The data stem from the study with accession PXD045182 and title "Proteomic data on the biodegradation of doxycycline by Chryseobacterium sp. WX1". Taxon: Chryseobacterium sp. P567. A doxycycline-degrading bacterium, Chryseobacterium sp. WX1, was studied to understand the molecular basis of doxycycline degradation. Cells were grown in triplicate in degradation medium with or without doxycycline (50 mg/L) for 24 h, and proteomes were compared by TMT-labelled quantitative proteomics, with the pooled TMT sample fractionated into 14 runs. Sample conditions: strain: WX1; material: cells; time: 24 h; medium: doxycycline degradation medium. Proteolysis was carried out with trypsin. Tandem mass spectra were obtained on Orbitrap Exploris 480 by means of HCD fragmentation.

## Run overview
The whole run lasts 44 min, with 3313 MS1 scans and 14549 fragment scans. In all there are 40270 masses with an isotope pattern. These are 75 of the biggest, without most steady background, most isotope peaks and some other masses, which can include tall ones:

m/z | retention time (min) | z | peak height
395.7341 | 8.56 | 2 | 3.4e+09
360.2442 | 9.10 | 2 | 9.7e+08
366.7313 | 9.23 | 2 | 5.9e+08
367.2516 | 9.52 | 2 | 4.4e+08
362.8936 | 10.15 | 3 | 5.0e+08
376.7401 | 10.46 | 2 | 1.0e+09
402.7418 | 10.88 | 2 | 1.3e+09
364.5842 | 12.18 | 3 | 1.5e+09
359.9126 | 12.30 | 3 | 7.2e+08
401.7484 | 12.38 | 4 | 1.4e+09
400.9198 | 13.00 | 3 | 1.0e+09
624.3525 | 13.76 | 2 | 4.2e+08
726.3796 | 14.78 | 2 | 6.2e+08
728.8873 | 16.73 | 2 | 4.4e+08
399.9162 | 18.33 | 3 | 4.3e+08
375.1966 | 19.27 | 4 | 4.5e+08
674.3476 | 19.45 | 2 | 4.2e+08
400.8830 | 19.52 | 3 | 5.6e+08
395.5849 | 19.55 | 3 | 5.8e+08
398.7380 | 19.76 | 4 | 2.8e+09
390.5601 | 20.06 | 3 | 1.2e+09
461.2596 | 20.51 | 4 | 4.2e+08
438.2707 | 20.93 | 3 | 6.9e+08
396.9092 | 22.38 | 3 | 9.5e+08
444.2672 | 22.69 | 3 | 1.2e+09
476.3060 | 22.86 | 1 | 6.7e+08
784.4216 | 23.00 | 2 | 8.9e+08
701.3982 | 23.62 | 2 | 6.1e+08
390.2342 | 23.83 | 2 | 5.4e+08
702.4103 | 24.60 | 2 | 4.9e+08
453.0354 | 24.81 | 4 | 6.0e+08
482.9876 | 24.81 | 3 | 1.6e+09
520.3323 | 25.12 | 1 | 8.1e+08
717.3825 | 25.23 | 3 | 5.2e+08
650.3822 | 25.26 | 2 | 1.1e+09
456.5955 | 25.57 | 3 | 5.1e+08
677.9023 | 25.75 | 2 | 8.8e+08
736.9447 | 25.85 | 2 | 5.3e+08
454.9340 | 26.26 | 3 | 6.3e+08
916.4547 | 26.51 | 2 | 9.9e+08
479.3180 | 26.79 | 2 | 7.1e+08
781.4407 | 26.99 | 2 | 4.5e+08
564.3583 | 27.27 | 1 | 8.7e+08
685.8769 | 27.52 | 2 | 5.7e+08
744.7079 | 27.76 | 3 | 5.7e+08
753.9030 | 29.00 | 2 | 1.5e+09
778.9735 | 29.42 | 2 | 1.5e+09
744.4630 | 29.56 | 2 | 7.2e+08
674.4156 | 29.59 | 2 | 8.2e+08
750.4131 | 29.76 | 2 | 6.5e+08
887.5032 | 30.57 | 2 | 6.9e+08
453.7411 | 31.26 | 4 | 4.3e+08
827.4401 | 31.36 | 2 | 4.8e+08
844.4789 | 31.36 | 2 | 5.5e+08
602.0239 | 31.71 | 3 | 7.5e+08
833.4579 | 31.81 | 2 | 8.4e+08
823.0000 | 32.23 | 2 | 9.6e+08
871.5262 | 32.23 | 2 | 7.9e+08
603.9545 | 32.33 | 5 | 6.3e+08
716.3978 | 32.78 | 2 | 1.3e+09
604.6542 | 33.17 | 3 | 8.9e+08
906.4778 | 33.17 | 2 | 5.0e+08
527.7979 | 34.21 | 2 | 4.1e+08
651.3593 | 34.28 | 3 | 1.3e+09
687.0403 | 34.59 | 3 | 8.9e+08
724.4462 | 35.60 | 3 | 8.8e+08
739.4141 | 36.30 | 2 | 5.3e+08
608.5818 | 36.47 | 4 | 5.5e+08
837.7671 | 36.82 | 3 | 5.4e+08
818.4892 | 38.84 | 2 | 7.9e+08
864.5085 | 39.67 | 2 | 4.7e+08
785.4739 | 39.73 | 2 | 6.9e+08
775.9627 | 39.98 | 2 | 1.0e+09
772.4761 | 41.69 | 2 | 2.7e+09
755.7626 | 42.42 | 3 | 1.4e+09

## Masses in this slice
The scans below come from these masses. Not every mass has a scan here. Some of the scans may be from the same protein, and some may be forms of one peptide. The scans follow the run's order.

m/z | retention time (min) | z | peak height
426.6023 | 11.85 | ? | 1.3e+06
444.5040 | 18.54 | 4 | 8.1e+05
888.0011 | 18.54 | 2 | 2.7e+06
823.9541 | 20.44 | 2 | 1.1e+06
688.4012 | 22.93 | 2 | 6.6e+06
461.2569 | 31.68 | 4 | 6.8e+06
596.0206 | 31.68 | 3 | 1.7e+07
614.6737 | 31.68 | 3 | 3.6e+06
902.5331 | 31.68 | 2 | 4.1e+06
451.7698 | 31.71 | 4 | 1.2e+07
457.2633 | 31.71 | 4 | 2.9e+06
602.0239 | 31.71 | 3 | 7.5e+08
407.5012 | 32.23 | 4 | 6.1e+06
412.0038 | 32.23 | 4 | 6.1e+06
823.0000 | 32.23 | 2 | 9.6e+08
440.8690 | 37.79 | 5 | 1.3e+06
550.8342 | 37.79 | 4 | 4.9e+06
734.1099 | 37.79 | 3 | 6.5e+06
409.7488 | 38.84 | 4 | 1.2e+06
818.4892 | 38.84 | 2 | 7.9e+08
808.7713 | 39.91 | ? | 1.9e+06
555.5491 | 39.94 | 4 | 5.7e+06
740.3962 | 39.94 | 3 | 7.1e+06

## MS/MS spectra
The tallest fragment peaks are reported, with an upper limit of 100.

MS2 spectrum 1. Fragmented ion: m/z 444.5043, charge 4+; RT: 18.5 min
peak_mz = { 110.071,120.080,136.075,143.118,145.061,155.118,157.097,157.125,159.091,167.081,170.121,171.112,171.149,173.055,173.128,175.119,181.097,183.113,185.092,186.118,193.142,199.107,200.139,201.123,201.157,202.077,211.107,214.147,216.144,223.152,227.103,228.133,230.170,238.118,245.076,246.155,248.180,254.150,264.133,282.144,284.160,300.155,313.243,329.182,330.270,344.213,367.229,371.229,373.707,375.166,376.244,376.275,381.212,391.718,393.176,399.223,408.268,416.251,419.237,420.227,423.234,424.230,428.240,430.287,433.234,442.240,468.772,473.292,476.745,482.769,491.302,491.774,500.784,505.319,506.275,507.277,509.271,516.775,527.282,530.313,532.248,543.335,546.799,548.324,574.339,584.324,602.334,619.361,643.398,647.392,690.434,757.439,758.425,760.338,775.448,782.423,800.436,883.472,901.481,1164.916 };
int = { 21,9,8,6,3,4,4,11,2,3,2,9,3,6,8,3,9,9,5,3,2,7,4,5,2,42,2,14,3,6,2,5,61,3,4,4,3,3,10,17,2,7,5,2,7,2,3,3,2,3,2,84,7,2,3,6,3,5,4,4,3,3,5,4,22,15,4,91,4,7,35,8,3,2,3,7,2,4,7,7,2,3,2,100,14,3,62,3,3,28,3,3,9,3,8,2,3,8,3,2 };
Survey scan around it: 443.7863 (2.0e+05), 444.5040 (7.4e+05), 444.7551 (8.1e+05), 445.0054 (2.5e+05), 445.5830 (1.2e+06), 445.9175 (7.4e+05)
Proposed peptide: K(tmt)DEPTTVQVGDK(tmt) (highly likely, 95%)
From: Co-chaperonin GroES (groES, A0A1Z3W4N7, Chryseobacterium indologenes)
Annotation:
mz,ion
145.06,int. GD-CO
157.10,int. VG
171.11,int. PT-CO
173.06,int. GD
173.13,int. TV-CO
181.10,int. PT-H2O
183.11,int. TV-H2O
199.11,int. PT
200.14,int. VQ-CO
201.12,int. TV
227.10,int. EP
228.13,int. VQ
230.17,whole tag
245.08,int. DE
246.16,y2^2+
282.14,int. PTT-H2O
300.16,int. PTT
329.18,int. TVQ
330.27,a1
376.28,y1
391.72,b5-H2O^2+
399.22,int. PTTV
442.24,b6-H2O^2+
473.29,b2
491.30,y2
491.77,b7-H2O^2+
500.78,b7^2+
527.28,int. PTTVQ
530.31,y3-H2O
548.32,y3
574.34,a3
584.32,b3-H2O
602.33,b3
647.39,y4
757.44,y5-H2O
758.43,y5-NH3
775.45,y5
782.42,b5-H2O
800.44,b5
883.47,b6-H2O
901.48,b6

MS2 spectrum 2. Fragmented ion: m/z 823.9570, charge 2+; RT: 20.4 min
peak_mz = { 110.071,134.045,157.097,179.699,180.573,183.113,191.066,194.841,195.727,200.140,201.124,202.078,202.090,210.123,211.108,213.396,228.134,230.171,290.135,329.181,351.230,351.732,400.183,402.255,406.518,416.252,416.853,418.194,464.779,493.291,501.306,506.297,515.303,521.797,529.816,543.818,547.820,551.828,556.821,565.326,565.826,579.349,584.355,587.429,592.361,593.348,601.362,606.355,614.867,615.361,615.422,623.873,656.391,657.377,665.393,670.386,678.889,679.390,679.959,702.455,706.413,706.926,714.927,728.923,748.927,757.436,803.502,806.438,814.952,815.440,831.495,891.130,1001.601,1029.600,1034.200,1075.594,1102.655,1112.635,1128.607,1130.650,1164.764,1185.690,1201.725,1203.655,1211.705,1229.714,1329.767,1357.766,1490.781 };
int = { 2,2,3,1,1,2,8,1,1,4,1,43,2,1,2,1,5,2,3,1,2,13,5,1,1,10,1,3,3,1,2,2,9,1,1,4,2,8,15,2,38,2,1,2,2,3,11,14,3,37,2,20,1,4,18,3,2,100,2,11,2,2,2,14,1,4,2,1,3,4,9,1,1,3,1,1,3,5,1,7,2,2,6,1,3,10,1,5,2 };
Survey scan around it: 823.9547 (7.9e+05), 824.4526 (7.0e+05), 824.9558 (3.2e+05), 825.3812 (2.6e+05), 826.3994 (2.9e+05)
Proposed peptide: (tmt)-K(tmt)DEPTTVQVGD (almost certain, 99%)
From: Co-chaperonin GroES (groES, A0A1Z3W4N7, Chryseobacterium indologenes)
Annotation:
mz,ion
134.05,y1
157.10,int. VG
183.11,int. TV-H2O
191.07,y2
200.14,int. VQ-CO
201.12,int. TV
228.13,int. VQ
230.17,whole tag
290.14,y3
329.18,int. TVQ
400.18,y4-H2O
418.19,y4
506.30,b5-H2O^2+
515.30,b5^2+
556.82,b6-H2O^2+
565.83,b6^2+
587.43,b1
606.36,b7-H2O^2+
615.36,b7^2+
670.39,b8-H2O^2+
679.39,b8^2+
702.46,b2
728.92,b9^2+
748.93,b10-NH3^2+
757.44,b10^2+
803.50,a3
814.95,precursor-H2O^2+
815.44,precursor-NH3^2+
831.50,b3
1001.60,a5
1029.60,b5
1102.66,a6
1112.64,b6-H2O
1130.65,b6
1201.73,a7
1211.71,b7-H2O
1229.71,b7
1357.77,b8

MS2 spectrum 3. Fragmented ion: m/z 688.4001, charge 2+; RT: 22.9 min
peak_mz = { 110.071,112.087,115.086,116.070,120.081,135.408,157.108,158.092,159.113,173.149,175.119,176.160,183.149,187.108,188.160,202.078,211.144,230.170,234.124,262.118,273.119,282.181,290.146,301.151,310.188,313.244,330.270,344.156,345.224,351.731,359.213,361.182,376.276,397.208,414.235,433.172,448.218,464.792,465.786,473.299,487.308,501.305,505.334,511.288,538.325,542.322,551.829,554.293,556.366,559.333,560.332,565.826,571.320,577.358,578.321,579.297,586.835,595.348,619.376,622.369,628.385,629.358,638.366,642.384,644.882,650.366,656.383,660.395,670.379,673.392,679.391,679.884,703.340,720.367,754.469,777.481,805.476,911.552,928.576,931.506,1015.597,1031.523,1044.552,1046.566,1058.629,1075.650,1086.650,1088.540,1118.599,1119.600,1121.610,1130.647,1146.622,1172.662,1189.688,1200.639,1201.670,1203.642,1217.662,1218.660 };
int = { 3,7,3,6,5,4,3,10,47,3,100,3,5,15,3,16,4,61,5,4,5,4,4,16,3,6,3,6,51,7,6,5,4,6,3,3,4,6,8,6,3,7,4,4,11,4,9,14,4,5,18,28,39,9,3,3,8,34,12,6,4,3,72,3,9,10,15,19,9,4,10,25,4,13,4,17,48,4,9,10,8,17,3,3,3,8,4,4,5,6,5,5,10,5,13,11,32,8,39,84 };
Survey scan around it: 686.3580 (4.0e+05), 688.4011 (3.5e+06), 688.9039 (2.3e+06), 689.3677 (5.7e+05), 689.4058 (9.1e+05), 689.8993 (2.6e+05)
Proposed peptide: SVNFK(tmt)PLADR (almost certain, 99%)
From: Co-chaperonin GroES (groES, A0A1Z3W4N7, Chryseobacterium indologenes)
Annotation:
mz,ion
112.09,Imm-R-NH3
120.08,Imm-F
157.11,y1-H2O
158.09,y1-NH3
159.11,a2
175.12,y1
183.15,int. PL-CO
187.11,b2
211.14,int. PL
230.17,whole tag
234.12,int. NF-CO
262.12,int. NF
273.12,y2-NH3
282.18,int. PLA
290.15,y2
301.15,b3
344.16,y3-NH3
361.18,y3
397.21,int. PLAD
448.22,b4
464.79,y6^2+
505.33,int. FK(tmt)
538.33,y7^2+
554.29,y5-NH3
571.32,y5
586.84,y8-NH3^2+
595.35,y8^2+
619.38,int. NFK(tmt)
644.88,y9^2+
679.39,precursor-H2O^2+
679.88,precursor-NH3^2+
777.48,a5
805.48,b5
911.55,y6-NH3
928.58,y6
1075.65,y7
1086.65,b8
1172.66,y8-NH3
1189.69,y8
1201.67,b9

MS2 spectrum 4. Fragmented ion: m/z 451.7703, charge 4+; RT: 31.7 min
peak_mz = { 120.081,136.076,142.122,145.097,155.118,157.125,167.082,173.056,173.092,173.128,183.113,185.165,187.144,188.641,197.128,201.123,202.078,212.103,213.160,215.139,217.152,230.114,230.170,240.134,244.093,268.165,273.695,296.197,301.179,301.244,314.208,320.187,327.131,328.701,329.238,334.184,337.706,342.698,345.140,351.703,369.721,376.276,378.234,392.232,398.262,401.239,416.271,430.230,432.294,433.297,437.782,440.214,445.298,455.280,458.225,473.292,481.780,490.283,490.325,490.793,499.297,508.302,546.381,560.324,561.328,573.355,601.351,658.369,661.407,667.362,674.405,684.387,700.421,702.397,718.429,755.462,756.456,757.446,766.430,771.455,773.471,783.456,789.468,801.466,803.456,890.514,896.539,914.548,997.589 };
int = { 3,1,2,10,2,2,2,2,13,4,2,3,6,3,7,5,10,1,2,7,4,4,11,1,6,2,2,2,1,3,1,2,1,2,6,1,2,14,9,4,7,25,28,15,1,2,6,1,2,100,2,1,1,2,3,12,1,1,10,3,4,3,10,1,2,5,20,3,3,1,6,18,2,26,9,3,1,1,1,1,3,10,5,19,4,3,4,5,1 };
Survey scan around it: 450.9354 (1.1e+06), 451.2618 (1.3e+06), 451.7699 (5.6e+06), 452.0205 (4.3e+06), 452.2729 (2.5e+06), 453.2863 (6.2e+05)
Proposed peptide: (tmt)-VSGQTVITAGDLGK(tmt) (almost certain, 99%)
From: DNA-directed RNA polymerase subunit alpha (rpoA, A0A411DNM4, Chryseobacterium indologenes)
Annotation:
mz,ion
145.10,int. TA-CO
173.06,int. GD
173.09,int. TA
173.13,int. TV-CO
183.11,int. TV-H2O
185.17,int. VI-CO
187.14,int. IT-CO
188.64,y1^2+
197.13,int. IT-H2O
201.12,int. TV
212.10,int. QT-H2O
213.16,int. VI
215.14,int. IT
217.15,y2^2+
230.11,int. QT
230.17,whole tag
244.09,int. AGD
273.70,y3^2+
296.20,int. TVI-H2O
301.24,a1
314.21,int. TVI
329.24,b1
345.14,int. TAGD
376.28,y1
398.26,b2-H2O
416.27,b2
433.30,y2
445.30,a3
455.28,b3-H2O
473.29,b3
546.38,y3
573.36,a4
601.35,b4
661.41,y4
674.41,a5
684.39,b5-H2O
700.42,y5-H2O
702.40,b5
718.43,y5
771.46,y6-H2O
773.47,a6
783.46,b6-H2O
789.47,y6
801.47,b6
890.51,y7
896.54,b7-H2O
914.55,b7
997.59,b8-H2O

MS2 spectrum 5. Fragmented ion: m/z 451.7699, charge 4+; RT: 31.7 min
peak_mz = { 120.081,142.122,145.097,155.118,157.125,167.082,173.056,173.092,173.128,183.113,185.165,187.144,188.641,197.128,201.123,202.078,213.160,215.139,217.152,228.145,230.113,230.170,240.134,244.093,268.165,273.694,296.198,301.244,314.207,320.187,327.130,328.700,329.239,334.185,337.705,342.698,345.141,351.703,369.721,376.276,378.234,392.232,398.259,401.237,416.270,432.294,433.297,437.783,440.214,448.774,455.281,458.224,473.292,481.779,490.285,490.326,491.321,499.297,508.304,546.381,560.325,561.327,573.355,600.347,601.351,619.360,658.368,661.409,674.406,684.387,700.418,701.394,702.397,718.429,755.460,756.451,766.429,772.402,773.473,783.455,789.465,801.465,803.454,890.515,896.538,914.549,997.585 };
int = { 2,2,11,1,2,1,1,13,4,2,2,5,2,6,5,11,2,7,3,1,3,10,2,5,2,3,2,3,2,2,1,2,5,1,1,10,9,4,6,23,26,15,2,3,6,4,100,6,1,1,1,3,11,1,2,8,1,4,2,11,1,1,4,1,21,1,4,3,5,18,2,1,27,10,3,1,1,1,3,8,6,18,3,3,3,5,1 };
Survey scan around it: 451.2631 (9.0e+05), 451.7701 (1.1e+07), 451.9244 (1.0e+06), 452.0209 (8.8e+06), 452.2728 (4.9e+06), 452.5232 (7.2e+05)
The same precursor as scan 4 and at about the same time. The peaks in common include scan 4's y2, y2^2+, y3, y3^2+, y4, y5, y6 and y7.
Proposed peptide: (tmt)-VSGQTVITAGDLGK(tmt) (almost certain, 99%)
From: DNA-directed RNA polymerase subunit alpha (rpoA, A0A411DNM4, Chryseobacterium indologenes)
Annotation:
mz,ion
145.10,int. TA-CO
173.06,int. GD
173.09,int. TA
173.13,int. TV-CO
183.11,int. TV-H2O
185.17,int. VI-CO
187.14,int. IT-CO
188.64,y1^2+
197.13,int. IT-H2O
201.12,int. TV
213.16,int. VI
215.14,int. IT
217.15,y2^2+
230.11,int. QT
230.17,whole tag
244.09,int. AGD
273.69,y3^2+
296.20,int. TVI-H2O
301.24,a1
314.21,int. TVI
329.24,b1
345.14,int. TAGD
376.28,y1
398.26,b2-H2O
416.27,b2
433.30,y2
455.28,b3-H2O
473.29,b3
546.38,y3
573.36,a4
601.35,b4
661.41,y4
674.41,a5
684.39,b5-H2O
700.42,y5-H2O
702.40,b5
718.43,y5
773.47,a6
783.46,b6-H2O
789.47,y6
801.47,b6
890.52,y7
896.54,b7-H2O
914.55,b7
997.59,b8-H2O

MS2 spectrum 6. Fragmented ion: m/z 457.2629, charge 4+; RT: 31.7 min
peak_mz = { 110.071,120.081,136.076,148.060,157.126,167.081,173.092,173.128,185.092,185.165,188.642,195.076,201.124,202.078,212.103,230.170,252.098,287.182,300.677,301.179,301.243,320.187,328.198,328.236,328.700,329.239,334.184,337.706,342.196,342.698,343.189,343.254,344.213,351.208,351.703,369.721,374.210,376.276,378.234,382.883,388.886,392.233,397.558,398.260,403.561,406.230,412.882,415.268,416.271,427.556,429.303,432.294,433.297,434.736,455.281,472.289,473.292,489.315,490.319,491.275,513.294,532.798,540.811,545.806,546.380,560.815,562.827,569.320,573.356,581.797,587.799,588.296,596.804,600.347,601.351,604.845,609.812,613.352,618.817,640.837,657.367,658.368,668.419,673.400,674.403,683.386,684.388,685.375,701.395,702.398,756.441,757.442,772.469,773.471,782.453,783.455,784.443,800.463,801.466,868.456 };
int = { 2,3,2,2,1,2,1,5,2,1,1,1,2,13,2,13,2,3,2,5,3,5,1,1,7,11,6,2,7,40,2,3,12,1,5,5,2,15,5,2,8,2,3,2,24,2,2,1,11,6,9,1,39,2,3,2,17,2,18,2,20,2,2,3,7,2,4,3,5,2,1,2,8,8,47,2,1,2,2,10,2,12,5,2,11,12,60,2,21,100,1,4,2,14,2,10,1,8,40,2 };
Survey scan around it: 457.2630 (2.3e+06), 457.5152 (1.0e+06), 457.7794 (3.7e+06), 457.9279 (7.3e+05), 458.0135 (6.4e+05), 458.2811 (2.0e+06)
Relative to scan 4, this peptide measures about 21.97 Da heavier. Recurring here: that scan's b3, b4, b5, b6, y1, y1^2+, y2 and y3. Shifted by that mass: that scan's y4 to 683.39.
Proposed peptide: (tmt)-VSGQTVITAGDLGK(tmt) with a sodium ion in place of a proton (+21.982 Da) (unlocalised) (highly likely, 90%)
From: DNA-directed RNA polymerase subunit alpha (rpoA, A0A411DNM4, Chryseobacterium indologenes)
Annotation:
mz,ion
173.09,int. TA
173.13,int. TV-CO
188.64,y1^2+
201.12,int. TV
230.17,whole tag
301.24,a1
329.24,b1
342.20,y4^2+
376.28,y1
398.26,b2-H2O
406.23,y6^2+
416.27,b2
433.30,y2
455.28,b3-H2O
473.29,b3
513.29,y8^2+
546.38,y3
562.83,y9^2+
573.36,a4
601.35,b4
613.35,y10^2+
674.40,a5
683.39,y4
684.39,b5-H2O
685.38,b5-NH3
702.40,b5
773.47,a6
783.46,b6-H2O
784.44,b6-NH3
801.47,b6

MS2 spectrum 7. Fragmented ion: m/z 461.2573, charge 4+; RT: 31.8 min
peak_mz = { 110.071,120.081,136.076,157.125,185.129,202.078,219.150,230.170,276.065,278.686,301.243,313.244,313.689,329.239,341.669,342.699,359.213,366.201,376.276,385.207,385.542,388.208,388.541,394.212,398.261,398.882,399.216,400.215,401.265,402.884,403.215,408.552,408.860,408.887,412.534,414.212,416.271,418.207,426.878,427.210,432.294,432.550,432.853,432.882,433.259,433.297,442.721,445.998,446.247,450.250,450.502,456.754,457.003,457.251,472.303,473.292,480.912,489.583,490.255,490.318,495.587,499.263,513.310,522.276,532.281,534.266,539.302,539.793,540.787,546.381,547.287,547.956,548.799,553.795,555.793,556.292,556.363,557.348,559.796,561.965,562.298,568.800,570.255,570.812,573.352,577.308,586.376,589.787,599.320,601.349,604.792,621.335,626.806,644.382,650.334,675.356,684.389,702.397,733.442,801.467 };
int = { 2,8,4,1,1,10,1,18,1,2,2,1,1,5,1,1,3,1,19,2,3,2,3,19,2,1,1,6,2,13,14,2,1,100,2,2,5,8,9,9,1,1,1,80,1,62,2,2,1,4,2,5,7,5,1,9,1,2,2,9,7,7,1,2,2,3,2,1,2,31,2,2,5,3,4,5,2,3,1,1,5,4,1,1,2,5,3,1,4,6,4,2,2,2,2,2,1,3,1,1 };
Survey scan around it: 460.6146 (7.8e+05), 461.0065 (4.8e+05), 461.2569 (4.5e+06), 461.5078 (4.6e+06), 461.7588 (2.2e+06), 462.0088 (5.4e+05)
Compared with scan 4, the neutral mass is about 37.95 Da heavier. The peaks in common include that scan's b2, b3, b4, b5, b6, y1, y2 and y3.
Proposed peptide: (tmt)-VSGQTVITAGDLGK(tmt) plus a calcium ion in place of two protons (+37.947 Da), site not determined (highly likely, 90%)
From: DNA-directed RNA polymerase subunit alpha (rpoA, A0A411DNM4, Chryseobacterium indologenes)
Annotation:
mz,ion
230.17,whole tag
301.24,a1
329.24,b1
341.67,y4-NH3^2+
376.28,y1
398.26,b2-H2O
414.21,y6^2+
416.27,b2
433.30,y2
456.75,precursor-H2O^4+
457.00,precursor-NH3^4+
457.25,precursor-NH3^4+ M+1
473.29,b3
546.38,y3
562.30,y9-NH3^2+
570.81,y9^2+
573.35,a4
601.35,b4
621.34,y10^2+
684.39,b5-H2O
702.40,b5
801.47,b6

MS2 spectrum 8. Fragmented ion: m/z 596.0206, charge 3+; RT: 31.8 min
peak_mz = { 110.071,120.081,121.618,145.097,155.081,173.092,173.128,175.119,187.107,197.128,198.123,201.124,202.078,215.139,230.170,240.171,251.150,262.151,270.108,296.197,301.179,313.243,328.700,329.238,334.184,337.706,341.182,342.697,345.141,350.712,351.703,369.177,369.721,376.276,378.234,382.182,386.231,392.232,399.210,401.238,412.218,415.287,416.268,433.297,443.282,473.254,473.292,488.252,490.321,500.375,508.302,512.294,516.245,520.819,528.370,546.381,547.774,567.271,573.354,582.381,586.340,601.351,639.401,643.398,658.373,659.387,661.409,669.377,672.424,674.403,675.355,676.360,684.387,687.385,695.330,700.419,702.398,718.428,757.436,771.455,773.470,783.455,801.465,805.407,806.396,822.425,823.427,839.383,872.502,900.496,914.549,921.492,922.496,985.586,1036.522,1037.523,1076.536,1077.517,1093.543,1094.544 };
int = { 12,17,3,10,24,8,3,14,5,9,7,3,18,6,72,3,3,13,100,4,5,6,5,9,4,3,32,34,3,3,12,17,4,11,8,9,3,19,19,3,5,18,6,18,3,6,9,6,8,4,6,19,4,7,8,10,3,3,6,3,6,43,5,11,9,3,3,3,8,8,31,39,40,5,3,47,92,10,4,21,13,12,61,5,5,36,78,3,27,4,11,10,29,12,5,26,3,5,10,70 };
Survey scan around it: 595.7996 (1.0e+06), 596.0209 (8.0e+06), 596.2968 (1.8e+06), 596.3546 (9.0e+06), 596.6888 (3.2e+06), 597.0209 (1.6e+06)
Proposed peptide: none found

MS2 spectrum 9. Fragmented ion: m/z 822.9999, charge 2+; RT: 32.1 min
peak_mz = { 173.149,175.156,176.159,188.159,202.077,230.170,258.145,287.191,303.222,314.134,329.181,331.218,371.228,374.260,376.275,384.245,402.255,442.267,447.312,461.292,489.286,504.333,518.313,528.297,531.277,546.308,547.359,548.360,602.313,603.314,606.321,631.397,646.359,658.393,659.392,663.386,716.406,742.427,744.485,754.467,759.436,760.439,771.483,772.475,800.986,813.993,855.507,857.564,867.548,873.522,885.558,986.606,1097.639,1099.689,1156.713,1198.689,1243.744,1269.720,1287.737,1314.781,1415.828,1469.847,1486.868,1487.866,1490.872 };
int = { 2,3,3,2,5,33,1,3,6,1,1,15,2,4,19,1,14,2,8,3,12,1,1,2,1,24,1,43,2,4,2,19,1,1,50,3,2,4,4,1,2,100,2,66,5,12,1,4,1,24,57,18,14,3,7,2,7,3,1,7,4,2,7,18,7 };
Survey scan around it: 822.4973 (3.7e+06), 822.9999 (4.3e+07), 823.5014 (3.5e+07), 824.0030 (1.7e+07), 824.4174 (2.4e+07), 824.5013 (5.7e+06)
Proposed peptide: (tmt)-TASGIIIPDTAK(tmt) (almost certain, 99%)
From: Co-chaperonin GroES (groES, A0A1Z3W4N7, Chryseobacterium indologenes)
Annotation:
mz,ion
230.17,whole tag
258.15,int. SGI
303.22,a1
314.13,int. PDT
329.18,int. ASGI
331.22,b1
371.23,int. SGII
374.26,a2
376.28,y1
384.25,b2-H2O
402.26,b2
447.31,y2
461.29,a3
489.29,b3
518.31,a4
528.30,b4-H2O
546.31,b4
548.36,y3
631.40,a5
646.36,y4-NH3
659.39,b5
663.39,y4
742.43,y5-H2O
744.49,a6
754.47,b6-H2O
760.44,y5
772.48,b6
813.99,precursor-H2O^2+
855.51,y6-H2O
857.56,a7
867.55,b7-H2O
873.52,y6
885.56,b7
986.61,y7
1097.64,b9
1099.69,y8
1156.71,y9
1198.69,b10
1243.74,y10
1269.72,b11
1314.78,y11

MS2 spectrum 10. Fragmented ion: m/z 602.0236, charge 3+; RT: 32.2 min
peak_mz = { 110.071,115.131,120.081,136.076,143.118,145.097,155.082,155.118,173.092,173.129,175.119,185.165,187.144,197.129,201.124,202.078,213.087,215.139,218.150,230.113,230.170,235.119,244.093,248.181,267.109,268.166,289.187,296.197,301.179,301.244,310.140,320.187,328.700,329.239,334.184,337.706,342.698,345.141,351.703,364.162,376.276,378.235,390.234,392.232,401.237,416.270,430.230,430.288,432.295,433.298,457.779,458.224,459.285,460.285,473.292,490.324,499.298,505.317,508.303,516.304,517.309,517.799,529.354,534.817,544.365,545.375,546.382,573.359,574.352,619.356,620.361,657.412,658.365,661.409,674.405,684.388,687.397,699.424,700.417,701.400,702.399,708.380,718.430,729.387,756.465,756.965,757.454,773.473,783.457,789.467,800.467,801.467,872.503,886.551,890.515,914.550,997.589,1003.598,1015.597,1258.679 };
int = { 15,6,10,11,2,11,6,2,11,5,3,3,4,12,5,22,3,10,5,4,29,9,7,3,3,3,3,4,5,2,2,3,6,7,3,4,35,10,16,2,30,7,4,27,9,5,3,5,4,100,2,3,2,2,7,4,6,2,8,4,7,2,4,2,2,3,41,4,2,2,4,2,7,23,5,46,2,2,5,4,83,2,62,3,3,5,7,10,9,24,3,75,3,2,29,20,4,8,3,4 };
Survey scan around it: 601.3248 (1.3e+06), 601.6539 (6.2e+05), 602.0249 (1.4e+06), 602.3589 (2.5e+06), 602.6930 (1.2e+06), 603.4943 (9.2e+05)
Same neutral mass as scan 5, at another charge. Shared peaks include that scan's b7, y1, y2, y3, y4, y5, y6 and y7.
Proposed peptide: (tmt)-VSGQTVITAGDLGK(tmt) (almost certain, 99%)
From: DNA-directed RNA polymerase subunit alpha (rpoA, A0A411DNM4, Chryseobacterium indologenes)
Annotation:
mz,ion
145.10,int. TA-CO
155.08,int. TA-H2O
173.09,int. TA
173.13,int. TV-CO
187.14,int. IT-CO
197.13,int. IT-H2O
201.12,int. TV
215.14,int. IT
230.11,int. QT
230.17,whole tag
244.09,int. AGD
301.24,a1
329.24,b1
345.14,int. TAGD
376.28,y1
416.27,b2
433.30,y2
473.29,b3
529.35,y3-NH3
546.38,y3
661.41,y4
674.41,a5
684.39,b5-H2O
700.42,y5-H2O
701.40,y5-NH3
702.40,b5
718.43,y5
773.47,a6
783.46,b6-H2O
789.47,y6
801.47,b6
872.50,y7-H2O
886.55,a7
890.52,y7
914.55,b7
997.59,b8-H2O
1003.60,y8
1015.60,b8
1258.68,b11

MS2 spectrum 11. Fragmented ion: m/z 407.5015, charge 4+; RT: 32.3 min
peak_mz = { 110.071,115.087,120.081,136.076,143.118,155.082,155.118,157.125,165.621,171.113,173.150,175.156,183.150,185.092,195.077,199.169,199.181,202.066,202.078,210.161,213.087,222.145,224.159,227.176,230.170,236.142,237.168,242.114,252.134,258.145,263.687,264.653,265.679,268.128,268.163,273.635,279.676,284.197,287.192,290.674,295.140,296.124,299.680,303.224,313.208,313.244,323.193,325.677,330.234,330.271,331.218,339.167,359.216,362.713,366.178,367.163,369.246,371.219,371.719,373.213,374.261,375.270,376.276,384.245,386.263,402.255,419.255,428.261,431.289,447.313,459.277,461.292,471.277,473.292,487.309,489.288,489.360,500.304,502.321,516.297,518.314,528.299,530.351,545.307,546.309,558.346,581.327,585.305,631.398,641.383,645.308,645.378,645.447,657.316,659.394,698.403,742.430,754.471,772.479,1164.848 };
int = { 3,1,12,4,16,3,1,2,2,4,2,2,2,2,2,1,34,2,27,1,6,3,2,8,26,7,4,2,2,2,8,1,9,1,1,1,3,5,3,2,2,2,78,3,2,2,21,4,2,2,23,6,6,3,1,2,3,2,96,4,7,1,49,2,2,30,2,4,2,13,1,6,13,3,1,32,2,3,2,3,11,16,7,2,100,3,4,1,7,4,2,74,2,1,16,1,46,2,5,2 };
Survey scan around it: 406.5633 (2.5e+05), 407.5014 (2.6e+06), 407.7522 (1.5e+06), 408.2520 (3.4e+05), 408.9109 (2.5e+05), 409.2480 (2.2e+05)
Compared with scan 9, this peptide measures about 18.01 Da lighter. Recurring here: scan 9's b1, b2, b3, b4, b5, b6, y1 and y2. Shifted by that mass: scan 9's y3 to 530.35, y4 to 645.38, y5 to 742.43.
Proposed peptide: (tmt)-TASGIIIPDT(-h2o)AK(tmt) (highly likely, 90%)
From: Co-chaperonin GroES (groES, A0A1Z3W4N7, Chryseobacterium indologenes)
Annotation:
mz,ion
143.12,int. GI-CO
155.08,int. T(-h2o)A
171.11,int. GI
185.09,int. PD-CO
199.18,int. II-CO
213.09,int. PD
224.16,y2^2+
227.18,int. II
230.17,whole tag
258.15,int. SGI
265.68,y3^2+
284.20,int. GII
296.12,int. PDT(-h2o)
303.22,a1
323.19,y4^2+
331.22,b1
362.71,y5-H2O^2+
367.16,int. PDT(-h2o)A
371.72,y5^2+
374.26,a2
376.28,y1
384.25,b2-H2O
402.26,b2
419.26,y6-H2O^2+
428.26,y6^2+
447.31,y2
461.29,a3
471.28,b3-H2O
489.29,b3
518.31,a4
528.30,b4-H2O
530.35,y3
546.31,b4
631.40,a5
641.38,b5-H2O
645.38,y4
659.39,b5
742.43,y5
754.47,b6-H2O
772.48,b6

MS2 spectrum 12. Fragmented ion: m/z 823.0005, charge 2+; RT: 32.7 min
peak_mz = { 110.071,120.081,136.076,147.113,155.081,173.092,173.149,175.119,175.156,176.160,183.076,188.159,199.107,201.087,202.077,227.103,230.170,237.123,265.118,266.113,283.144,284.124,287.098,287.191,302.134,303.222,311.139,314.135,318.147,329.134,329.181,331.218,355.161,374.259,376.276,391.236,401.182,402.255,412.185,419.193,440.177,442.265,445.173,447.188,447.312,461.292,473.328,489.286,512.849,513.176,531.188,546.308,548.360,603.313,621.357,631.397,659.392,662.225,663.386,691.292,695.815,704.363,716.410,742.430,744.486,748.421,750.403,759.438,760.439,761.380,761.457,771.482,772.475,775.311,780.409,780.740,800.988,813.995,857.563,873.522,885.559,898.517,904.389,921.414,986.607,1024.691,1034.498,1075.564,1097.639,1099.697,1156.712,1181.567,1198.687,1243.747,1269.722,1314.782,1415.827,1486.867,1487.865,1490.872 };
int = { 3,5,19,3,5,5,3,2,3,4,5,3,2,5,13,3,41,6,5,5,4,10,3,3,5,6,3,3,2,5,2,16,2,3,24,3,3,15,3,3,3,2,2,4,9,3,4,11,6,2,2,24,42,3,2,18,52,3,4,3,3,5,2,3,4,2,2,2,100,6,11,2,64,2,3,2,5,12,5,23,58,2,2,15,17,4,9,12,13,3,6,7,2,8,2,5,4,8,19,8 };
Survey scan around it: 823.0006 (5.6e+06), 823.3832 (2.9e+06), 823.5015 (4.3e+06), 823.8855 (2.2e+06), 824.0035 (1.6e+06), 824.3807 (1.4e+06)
The same precursor as scan 9. Recurring here: that scan's y4, y5, y6, y7, y8, y9, y10 and y11.
Proposed peptide: (tmt)-TASGIIIPDTAK(tmt) (almost certain, 99%)
From: Co-chaperonin GroES (groES, A0A1Z3W4N7, Chryseobacterium indologenes)
Annotation:
mz,ion
155.08,int. TA-H2O
173.09,int. TA
230.17,whole tag
303.22,a1
314.14,int. PDT
329.18,int. ASGI
331.22,b1
374.26,a2
376.28,y1
402.26,b2
447.31,y2
461.29,a3
489.29,b3
546.31,b4
548.36,y3
631.40,a5
659.39,b5
663.39,y4
742.43,y5-H2O
744.49,a6
760.44,y5
772.48,b6
814.00,precursor-H2O^2+
857.56,a7
873.52,y6
885.56,b7
986.61,y7
1097.64,b9
1099.70,y8
1156.71,y9
1198.69,b10
1243.75,y10
1269.72,b11
1314.78,y11

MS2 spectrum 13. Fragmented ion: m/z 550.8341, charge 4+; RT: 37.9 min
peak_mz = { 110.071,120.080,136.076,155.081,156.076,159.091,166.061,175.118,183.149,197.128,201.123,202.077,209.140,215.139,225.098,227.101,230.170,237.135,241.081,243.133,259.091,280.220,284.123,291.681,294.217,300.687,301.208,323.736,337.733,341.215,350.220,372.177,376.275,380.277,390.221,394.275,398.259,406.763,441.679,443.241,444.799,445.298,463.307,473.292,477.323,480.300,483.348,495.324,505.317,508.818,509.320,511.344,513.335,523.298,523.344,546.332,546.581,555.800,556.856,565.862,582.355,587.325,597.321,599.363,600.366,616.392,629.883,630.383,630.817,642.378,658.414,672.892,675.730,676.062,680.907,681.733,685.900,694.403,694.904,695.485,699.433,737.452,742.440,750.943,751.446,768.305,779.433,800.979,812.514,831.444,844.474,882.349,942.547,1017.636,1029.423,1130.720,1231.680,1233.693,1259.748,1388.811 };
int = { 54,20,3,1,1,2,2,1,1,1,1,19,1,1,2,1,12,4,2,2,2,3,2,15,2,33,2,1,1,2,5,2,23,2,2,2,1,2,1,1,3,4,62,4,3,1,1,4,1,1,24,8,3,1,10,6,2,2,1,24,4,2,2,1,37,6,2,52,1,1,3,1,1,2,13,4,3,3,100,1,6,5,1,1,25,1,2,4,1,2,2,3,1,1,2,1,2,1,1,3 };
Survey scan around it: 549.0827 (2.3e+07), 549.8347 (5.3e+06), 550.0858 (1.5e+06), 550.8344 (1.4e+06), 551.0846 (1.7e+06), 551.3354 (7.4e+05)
Proposed peptide: (tmt)-K(tmt)SLTELEELVHSK(tmt) (almost certain, 99%)
From: DNA-directed RNA polymerase subunit alpha (rpoA, A0A411DNM4, Chryseobacterium indologenes)
Annotation:
mz,ion
110.07,Imm-H
197.13,int. LT-H2O
201.12,int. SL
209.14,int. VH-CO
215.14,int. LT
225.10,int. HS
230.17,whole tag
237.14,int. VH
241.08,int. EE-H2O
243.13,int. EL
259.09,int. EE
291.68,y3-H2O^2+
294.22,b1^2+
300.69,y3^2+
337.73,b2^2+
341.22,y4-H2O^2+
350.22,y4^2+
372.18,int. ELE
376.28,y1
394.28,b3^2+
406.76,y5^2+
444.80,b4^2+
445.30,y2-H2O
463.31,y2
509.32,b5^2+
546.33,precursor-H2O^4+
546.58,precursor-NH3^4+
556.86,b6-H2O^2+
565.86,b6^2+
582.36,y3-H2O
600.37,y3
630.38,b7^2+
685.90,b8-H2O^2+
694.90,b8^2+
699.43,y4
742.44,b9-H2O^2+
751.45,b9^2+
800.98,b10^2+
812.51,y5
1017.64,b5
1130.72,b6
1259.75,b7
1388.81,b8

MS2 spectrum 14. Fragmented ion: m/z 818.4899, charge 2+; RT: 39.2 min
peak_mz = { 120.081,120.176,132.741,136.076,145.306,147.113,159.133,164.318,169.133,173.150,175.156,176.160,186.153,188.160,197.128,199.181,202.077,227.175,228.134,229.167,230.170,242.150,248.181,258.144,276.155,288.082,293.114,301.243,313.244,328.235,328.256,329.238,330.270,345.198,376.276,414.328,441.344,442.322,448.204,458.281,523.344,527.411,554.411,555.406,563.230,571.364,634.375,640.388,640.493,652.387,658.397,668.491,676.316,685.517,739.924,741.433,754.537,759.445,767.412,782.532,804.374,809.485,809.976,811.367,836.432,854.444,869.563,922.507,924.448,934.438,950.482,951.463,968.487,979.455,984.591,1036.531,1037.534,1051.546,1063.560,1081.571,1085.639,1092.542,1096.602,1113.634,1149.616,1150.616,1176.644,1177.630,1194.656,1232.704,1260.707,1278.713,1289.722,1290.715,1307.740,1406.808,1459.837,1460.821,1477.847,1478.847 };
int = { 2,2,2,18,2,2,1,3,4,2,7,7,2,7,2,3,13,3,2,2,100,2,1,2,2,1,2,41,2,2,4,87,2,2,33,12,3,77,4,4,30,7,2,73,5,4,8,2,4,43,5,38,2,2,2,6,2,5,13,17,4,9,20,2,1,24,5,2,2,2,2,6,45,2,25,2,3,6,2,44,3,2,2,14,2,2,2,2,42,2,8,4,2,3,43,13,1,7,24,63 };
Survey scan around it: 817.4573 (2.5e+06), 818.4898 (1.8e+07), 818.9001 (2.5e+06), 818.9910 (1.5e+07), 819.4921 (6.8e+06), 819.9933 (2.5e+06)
Proposed peptide: (tmt)-VILLNSDEFK(tmt) (almost certain, 99%)
From: DNA-directed RNA polymerase subunit alpha (rpoA, A0A411DNM4, Chryseobacterium indologenes)
Annotation:
mz,ion
120.08,Imm-F
199.18,int. IL-CO
227.18,int. IL
228.13,int. LN
230.17,whole tag
301.24,a1
329.24,b1
376.28,y1
414.33,a2
442.32,b2
523.34,y2
527.41,a3
555.41,b3
634.38,y3-H2O
640.49,a4
652.39,y3
668.49,b4
754.54,a5
767.41,y4
782.53,b5
809.49,precursor-H2O^2+
809.98,precursor-NH3^2+
836.43,y5-H2O
854.44,y5
869.56,b6
950.48,y6-H2O
951.46,y6-NH3
968.49,y6
984.59,b7
1063.56,y7-H2O
1081.57,y7
1085.64,a8
1096.60,b8-NH3
1113.63,b8
1176.64,y8-H2O
1177.63,y8-NH3
1194.66,y8
1232.70,a9
1260.71,b9
1289.72,y9-H2O
1290.72,y9-NH3
1307.74,y9

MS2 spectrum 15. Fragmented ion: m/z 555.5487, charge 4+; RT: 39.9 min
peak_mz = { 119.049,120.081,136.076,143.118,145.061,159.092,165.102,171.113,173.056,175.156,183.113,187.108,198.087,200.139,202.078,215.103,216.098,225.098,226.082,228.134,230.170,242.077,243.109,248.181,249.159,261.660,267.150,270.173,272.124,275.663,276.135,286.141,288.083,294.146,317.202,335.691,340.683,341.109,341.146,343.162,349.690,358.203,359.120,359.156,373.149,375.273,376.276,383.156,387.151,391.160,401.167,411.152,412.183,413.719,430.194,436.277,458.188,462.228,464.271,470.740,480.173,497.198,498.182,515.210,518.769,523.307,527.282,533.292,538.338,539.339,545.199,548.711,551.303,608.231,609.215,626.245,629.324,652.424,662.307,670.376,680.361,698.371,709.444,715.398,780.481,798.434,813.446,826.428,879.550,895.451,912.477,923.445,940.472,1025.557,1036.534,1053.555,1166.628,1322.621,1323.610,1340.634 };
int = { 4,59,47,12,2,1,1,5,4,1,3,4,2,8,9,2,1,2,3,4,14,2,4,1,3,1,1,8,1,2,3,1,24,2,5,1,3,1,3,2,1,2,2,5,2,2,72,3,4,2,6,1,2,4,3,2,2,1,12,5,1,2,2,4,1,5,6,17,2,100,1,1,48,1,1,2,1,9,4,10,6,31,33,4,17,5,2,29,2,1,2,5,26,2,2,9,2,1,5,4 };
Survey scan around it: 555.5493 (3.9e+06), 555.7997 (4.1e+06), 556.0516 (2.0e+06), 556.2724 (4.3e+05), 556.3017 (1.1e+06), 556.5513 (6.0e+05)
Proposed peptide: (tmt)-SFSFQNLN(deam)GDVAGLYK(tmt) (highly likely, 95%)
From: Uncharacterized protein (EU348_09955, A0A411DM96, Chryseobacterium indologenes)
Annotation:
mz,ion
120.08,Imm-F
136.08,Imm-Y
143.12,int. VA-CO
145.06,int. N(deam)G-CO
171.11,int. VA
173.06,int. N(deam)G
187.11,int. DV-CO
200.14,int. NL-CO
215.10,int. DV
228.13,int. NL
230.17,whole tag
243.11,int. QN
261.66,y2-NH3^2+
270.17,y2^2+
272.12,int. GDV
276.14,int. FQ
286.14,int. LN(deam)G
288.08,int. N(deam)GD
317.20,b1
343.16,int. NLN(deam)
376.28,y1
387.15,int. N(deam)GDV
401.17,int. LN(deam)GD
436.28,a2
464.27,b2
523.31,a3
533.29,b3-H2O
539.34,y2
551.30,b3
652.42,y3
670.38,a4
680.36,b4-H2O
698.37,b4
709.44,y4
780.48,y5
798.43,a5
826.43,b5
879.55,y6
912.48,a6
923.45,b6-NH3
940.47,b6
1025.56,a7
1036.53,b7-NH3
1053.56,b7
1166.63,y9
1322.62,b10-H2O
1323.61,b10-NH3
1340.63,b10

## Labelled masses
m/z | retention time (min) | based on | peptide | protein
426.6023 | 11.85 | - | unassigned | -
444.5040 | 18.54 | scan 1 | K(tmt)DEPTTVQVGDK(tmt) | groES
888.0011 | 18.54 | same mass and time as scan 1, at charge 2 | K(tmt)DEPTTVQVGDK(tmt) | groES
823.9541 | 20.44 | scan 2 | (tmt)-K(tmt)DEPTTVQVGD | groES
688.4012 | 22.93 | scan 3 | SVNFK(tmt)PLADR | groES
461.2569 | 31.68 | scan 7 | (tmt)-VSGQTVITAGDLGK(tmt) plus a calcium ion in place of two protons (+37.947 Da), site not determined | rpoA
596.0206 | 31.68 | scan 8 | unassigned | -
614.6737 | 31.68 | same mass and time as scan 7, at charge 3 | (tmt)-VSGQTVITAGDLGK(tmt), carrying a calcium ion in place of two protons (+37.947 Da) at an undetermined site | rpoA
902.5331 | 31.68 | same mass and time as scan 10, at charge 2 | (tmt)-VSGQTVITAGDLGK(tmt) | rpoA
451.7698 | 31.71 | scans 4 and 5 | (tmt)-VSGQTVITAGDLGK(tmt) | rpoA
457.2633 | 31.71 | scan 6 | (tmt)-VSGQTVITAGDLGK(tmt) and a sodium ion in place of a proton (+21.982 Da), position not fixed by the fragments | rpoA
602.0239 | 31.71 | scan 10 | (tmt)-VSGQTVITAGDLGK(tmt) | rpoA
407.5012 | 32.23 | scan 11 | (tmt)-TASGIIIPDT(-h2o)AK(tmt) | groES
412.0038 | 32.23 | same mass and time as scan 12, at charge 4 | (tmt)-TASGIIIPDTAK(tmt) | groES
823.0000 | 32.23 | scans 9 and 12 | (tmt)-TASGIIIPDTAK(tmt) | groES
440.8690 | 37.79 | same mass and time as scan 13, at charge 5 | (tmt)-K(tmt)SLTELEELVHSK(tmt) | rpoA
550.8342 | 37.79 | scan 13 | (tmt)-K(tmt)SLTELEELVHSK(tmt) | rpoA
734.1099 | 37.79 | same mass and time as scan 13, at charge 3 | (tmt)-K(tmt)SLTELEELVHSK(tmt) | rpoA
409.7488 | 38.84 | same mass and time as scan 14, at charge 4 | (tmt)-VILLNSDEFK(tmt) | rpoA
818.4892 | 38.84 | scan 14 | (tmt)-VILLNSDEFK(tmt) | rpoA
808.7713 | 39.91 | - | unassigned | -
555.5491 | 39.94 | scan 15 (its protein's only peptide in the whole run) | (tmt)-SFSFQNLN(deam)GDVAGLYK(tmt) | Uncharacterized protein (A0A411DM96) (rests on one peptide)
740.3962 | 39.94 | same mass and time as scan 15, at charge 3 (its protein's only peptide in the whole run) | (tmt)-SFSFQNLN(deam)GDVAGLYK(tmt) | Uncharacterized protein (A0A411DM96) (rests on one peptide)

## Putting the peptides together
- Scans 1, 2, 3, 9, 11 and 12: 4 peptides of Co-chaperonin GroES (groES, A0A1Z3W4N7, Chryseobacterium indologenes). These scans cover residues 2-11, 23-34 and 50-61 of its 92 residues.
- Scans 4, 5, 6, 7, 10, 13 and 14: 3 peptides of DNA-directed RNA polymerase subunit alpha (rpoA, A0A411DNM4, Chryseobacterium indologenes). These scans cover residues 12-21, 104-117 and 302-314 of its 331 residues.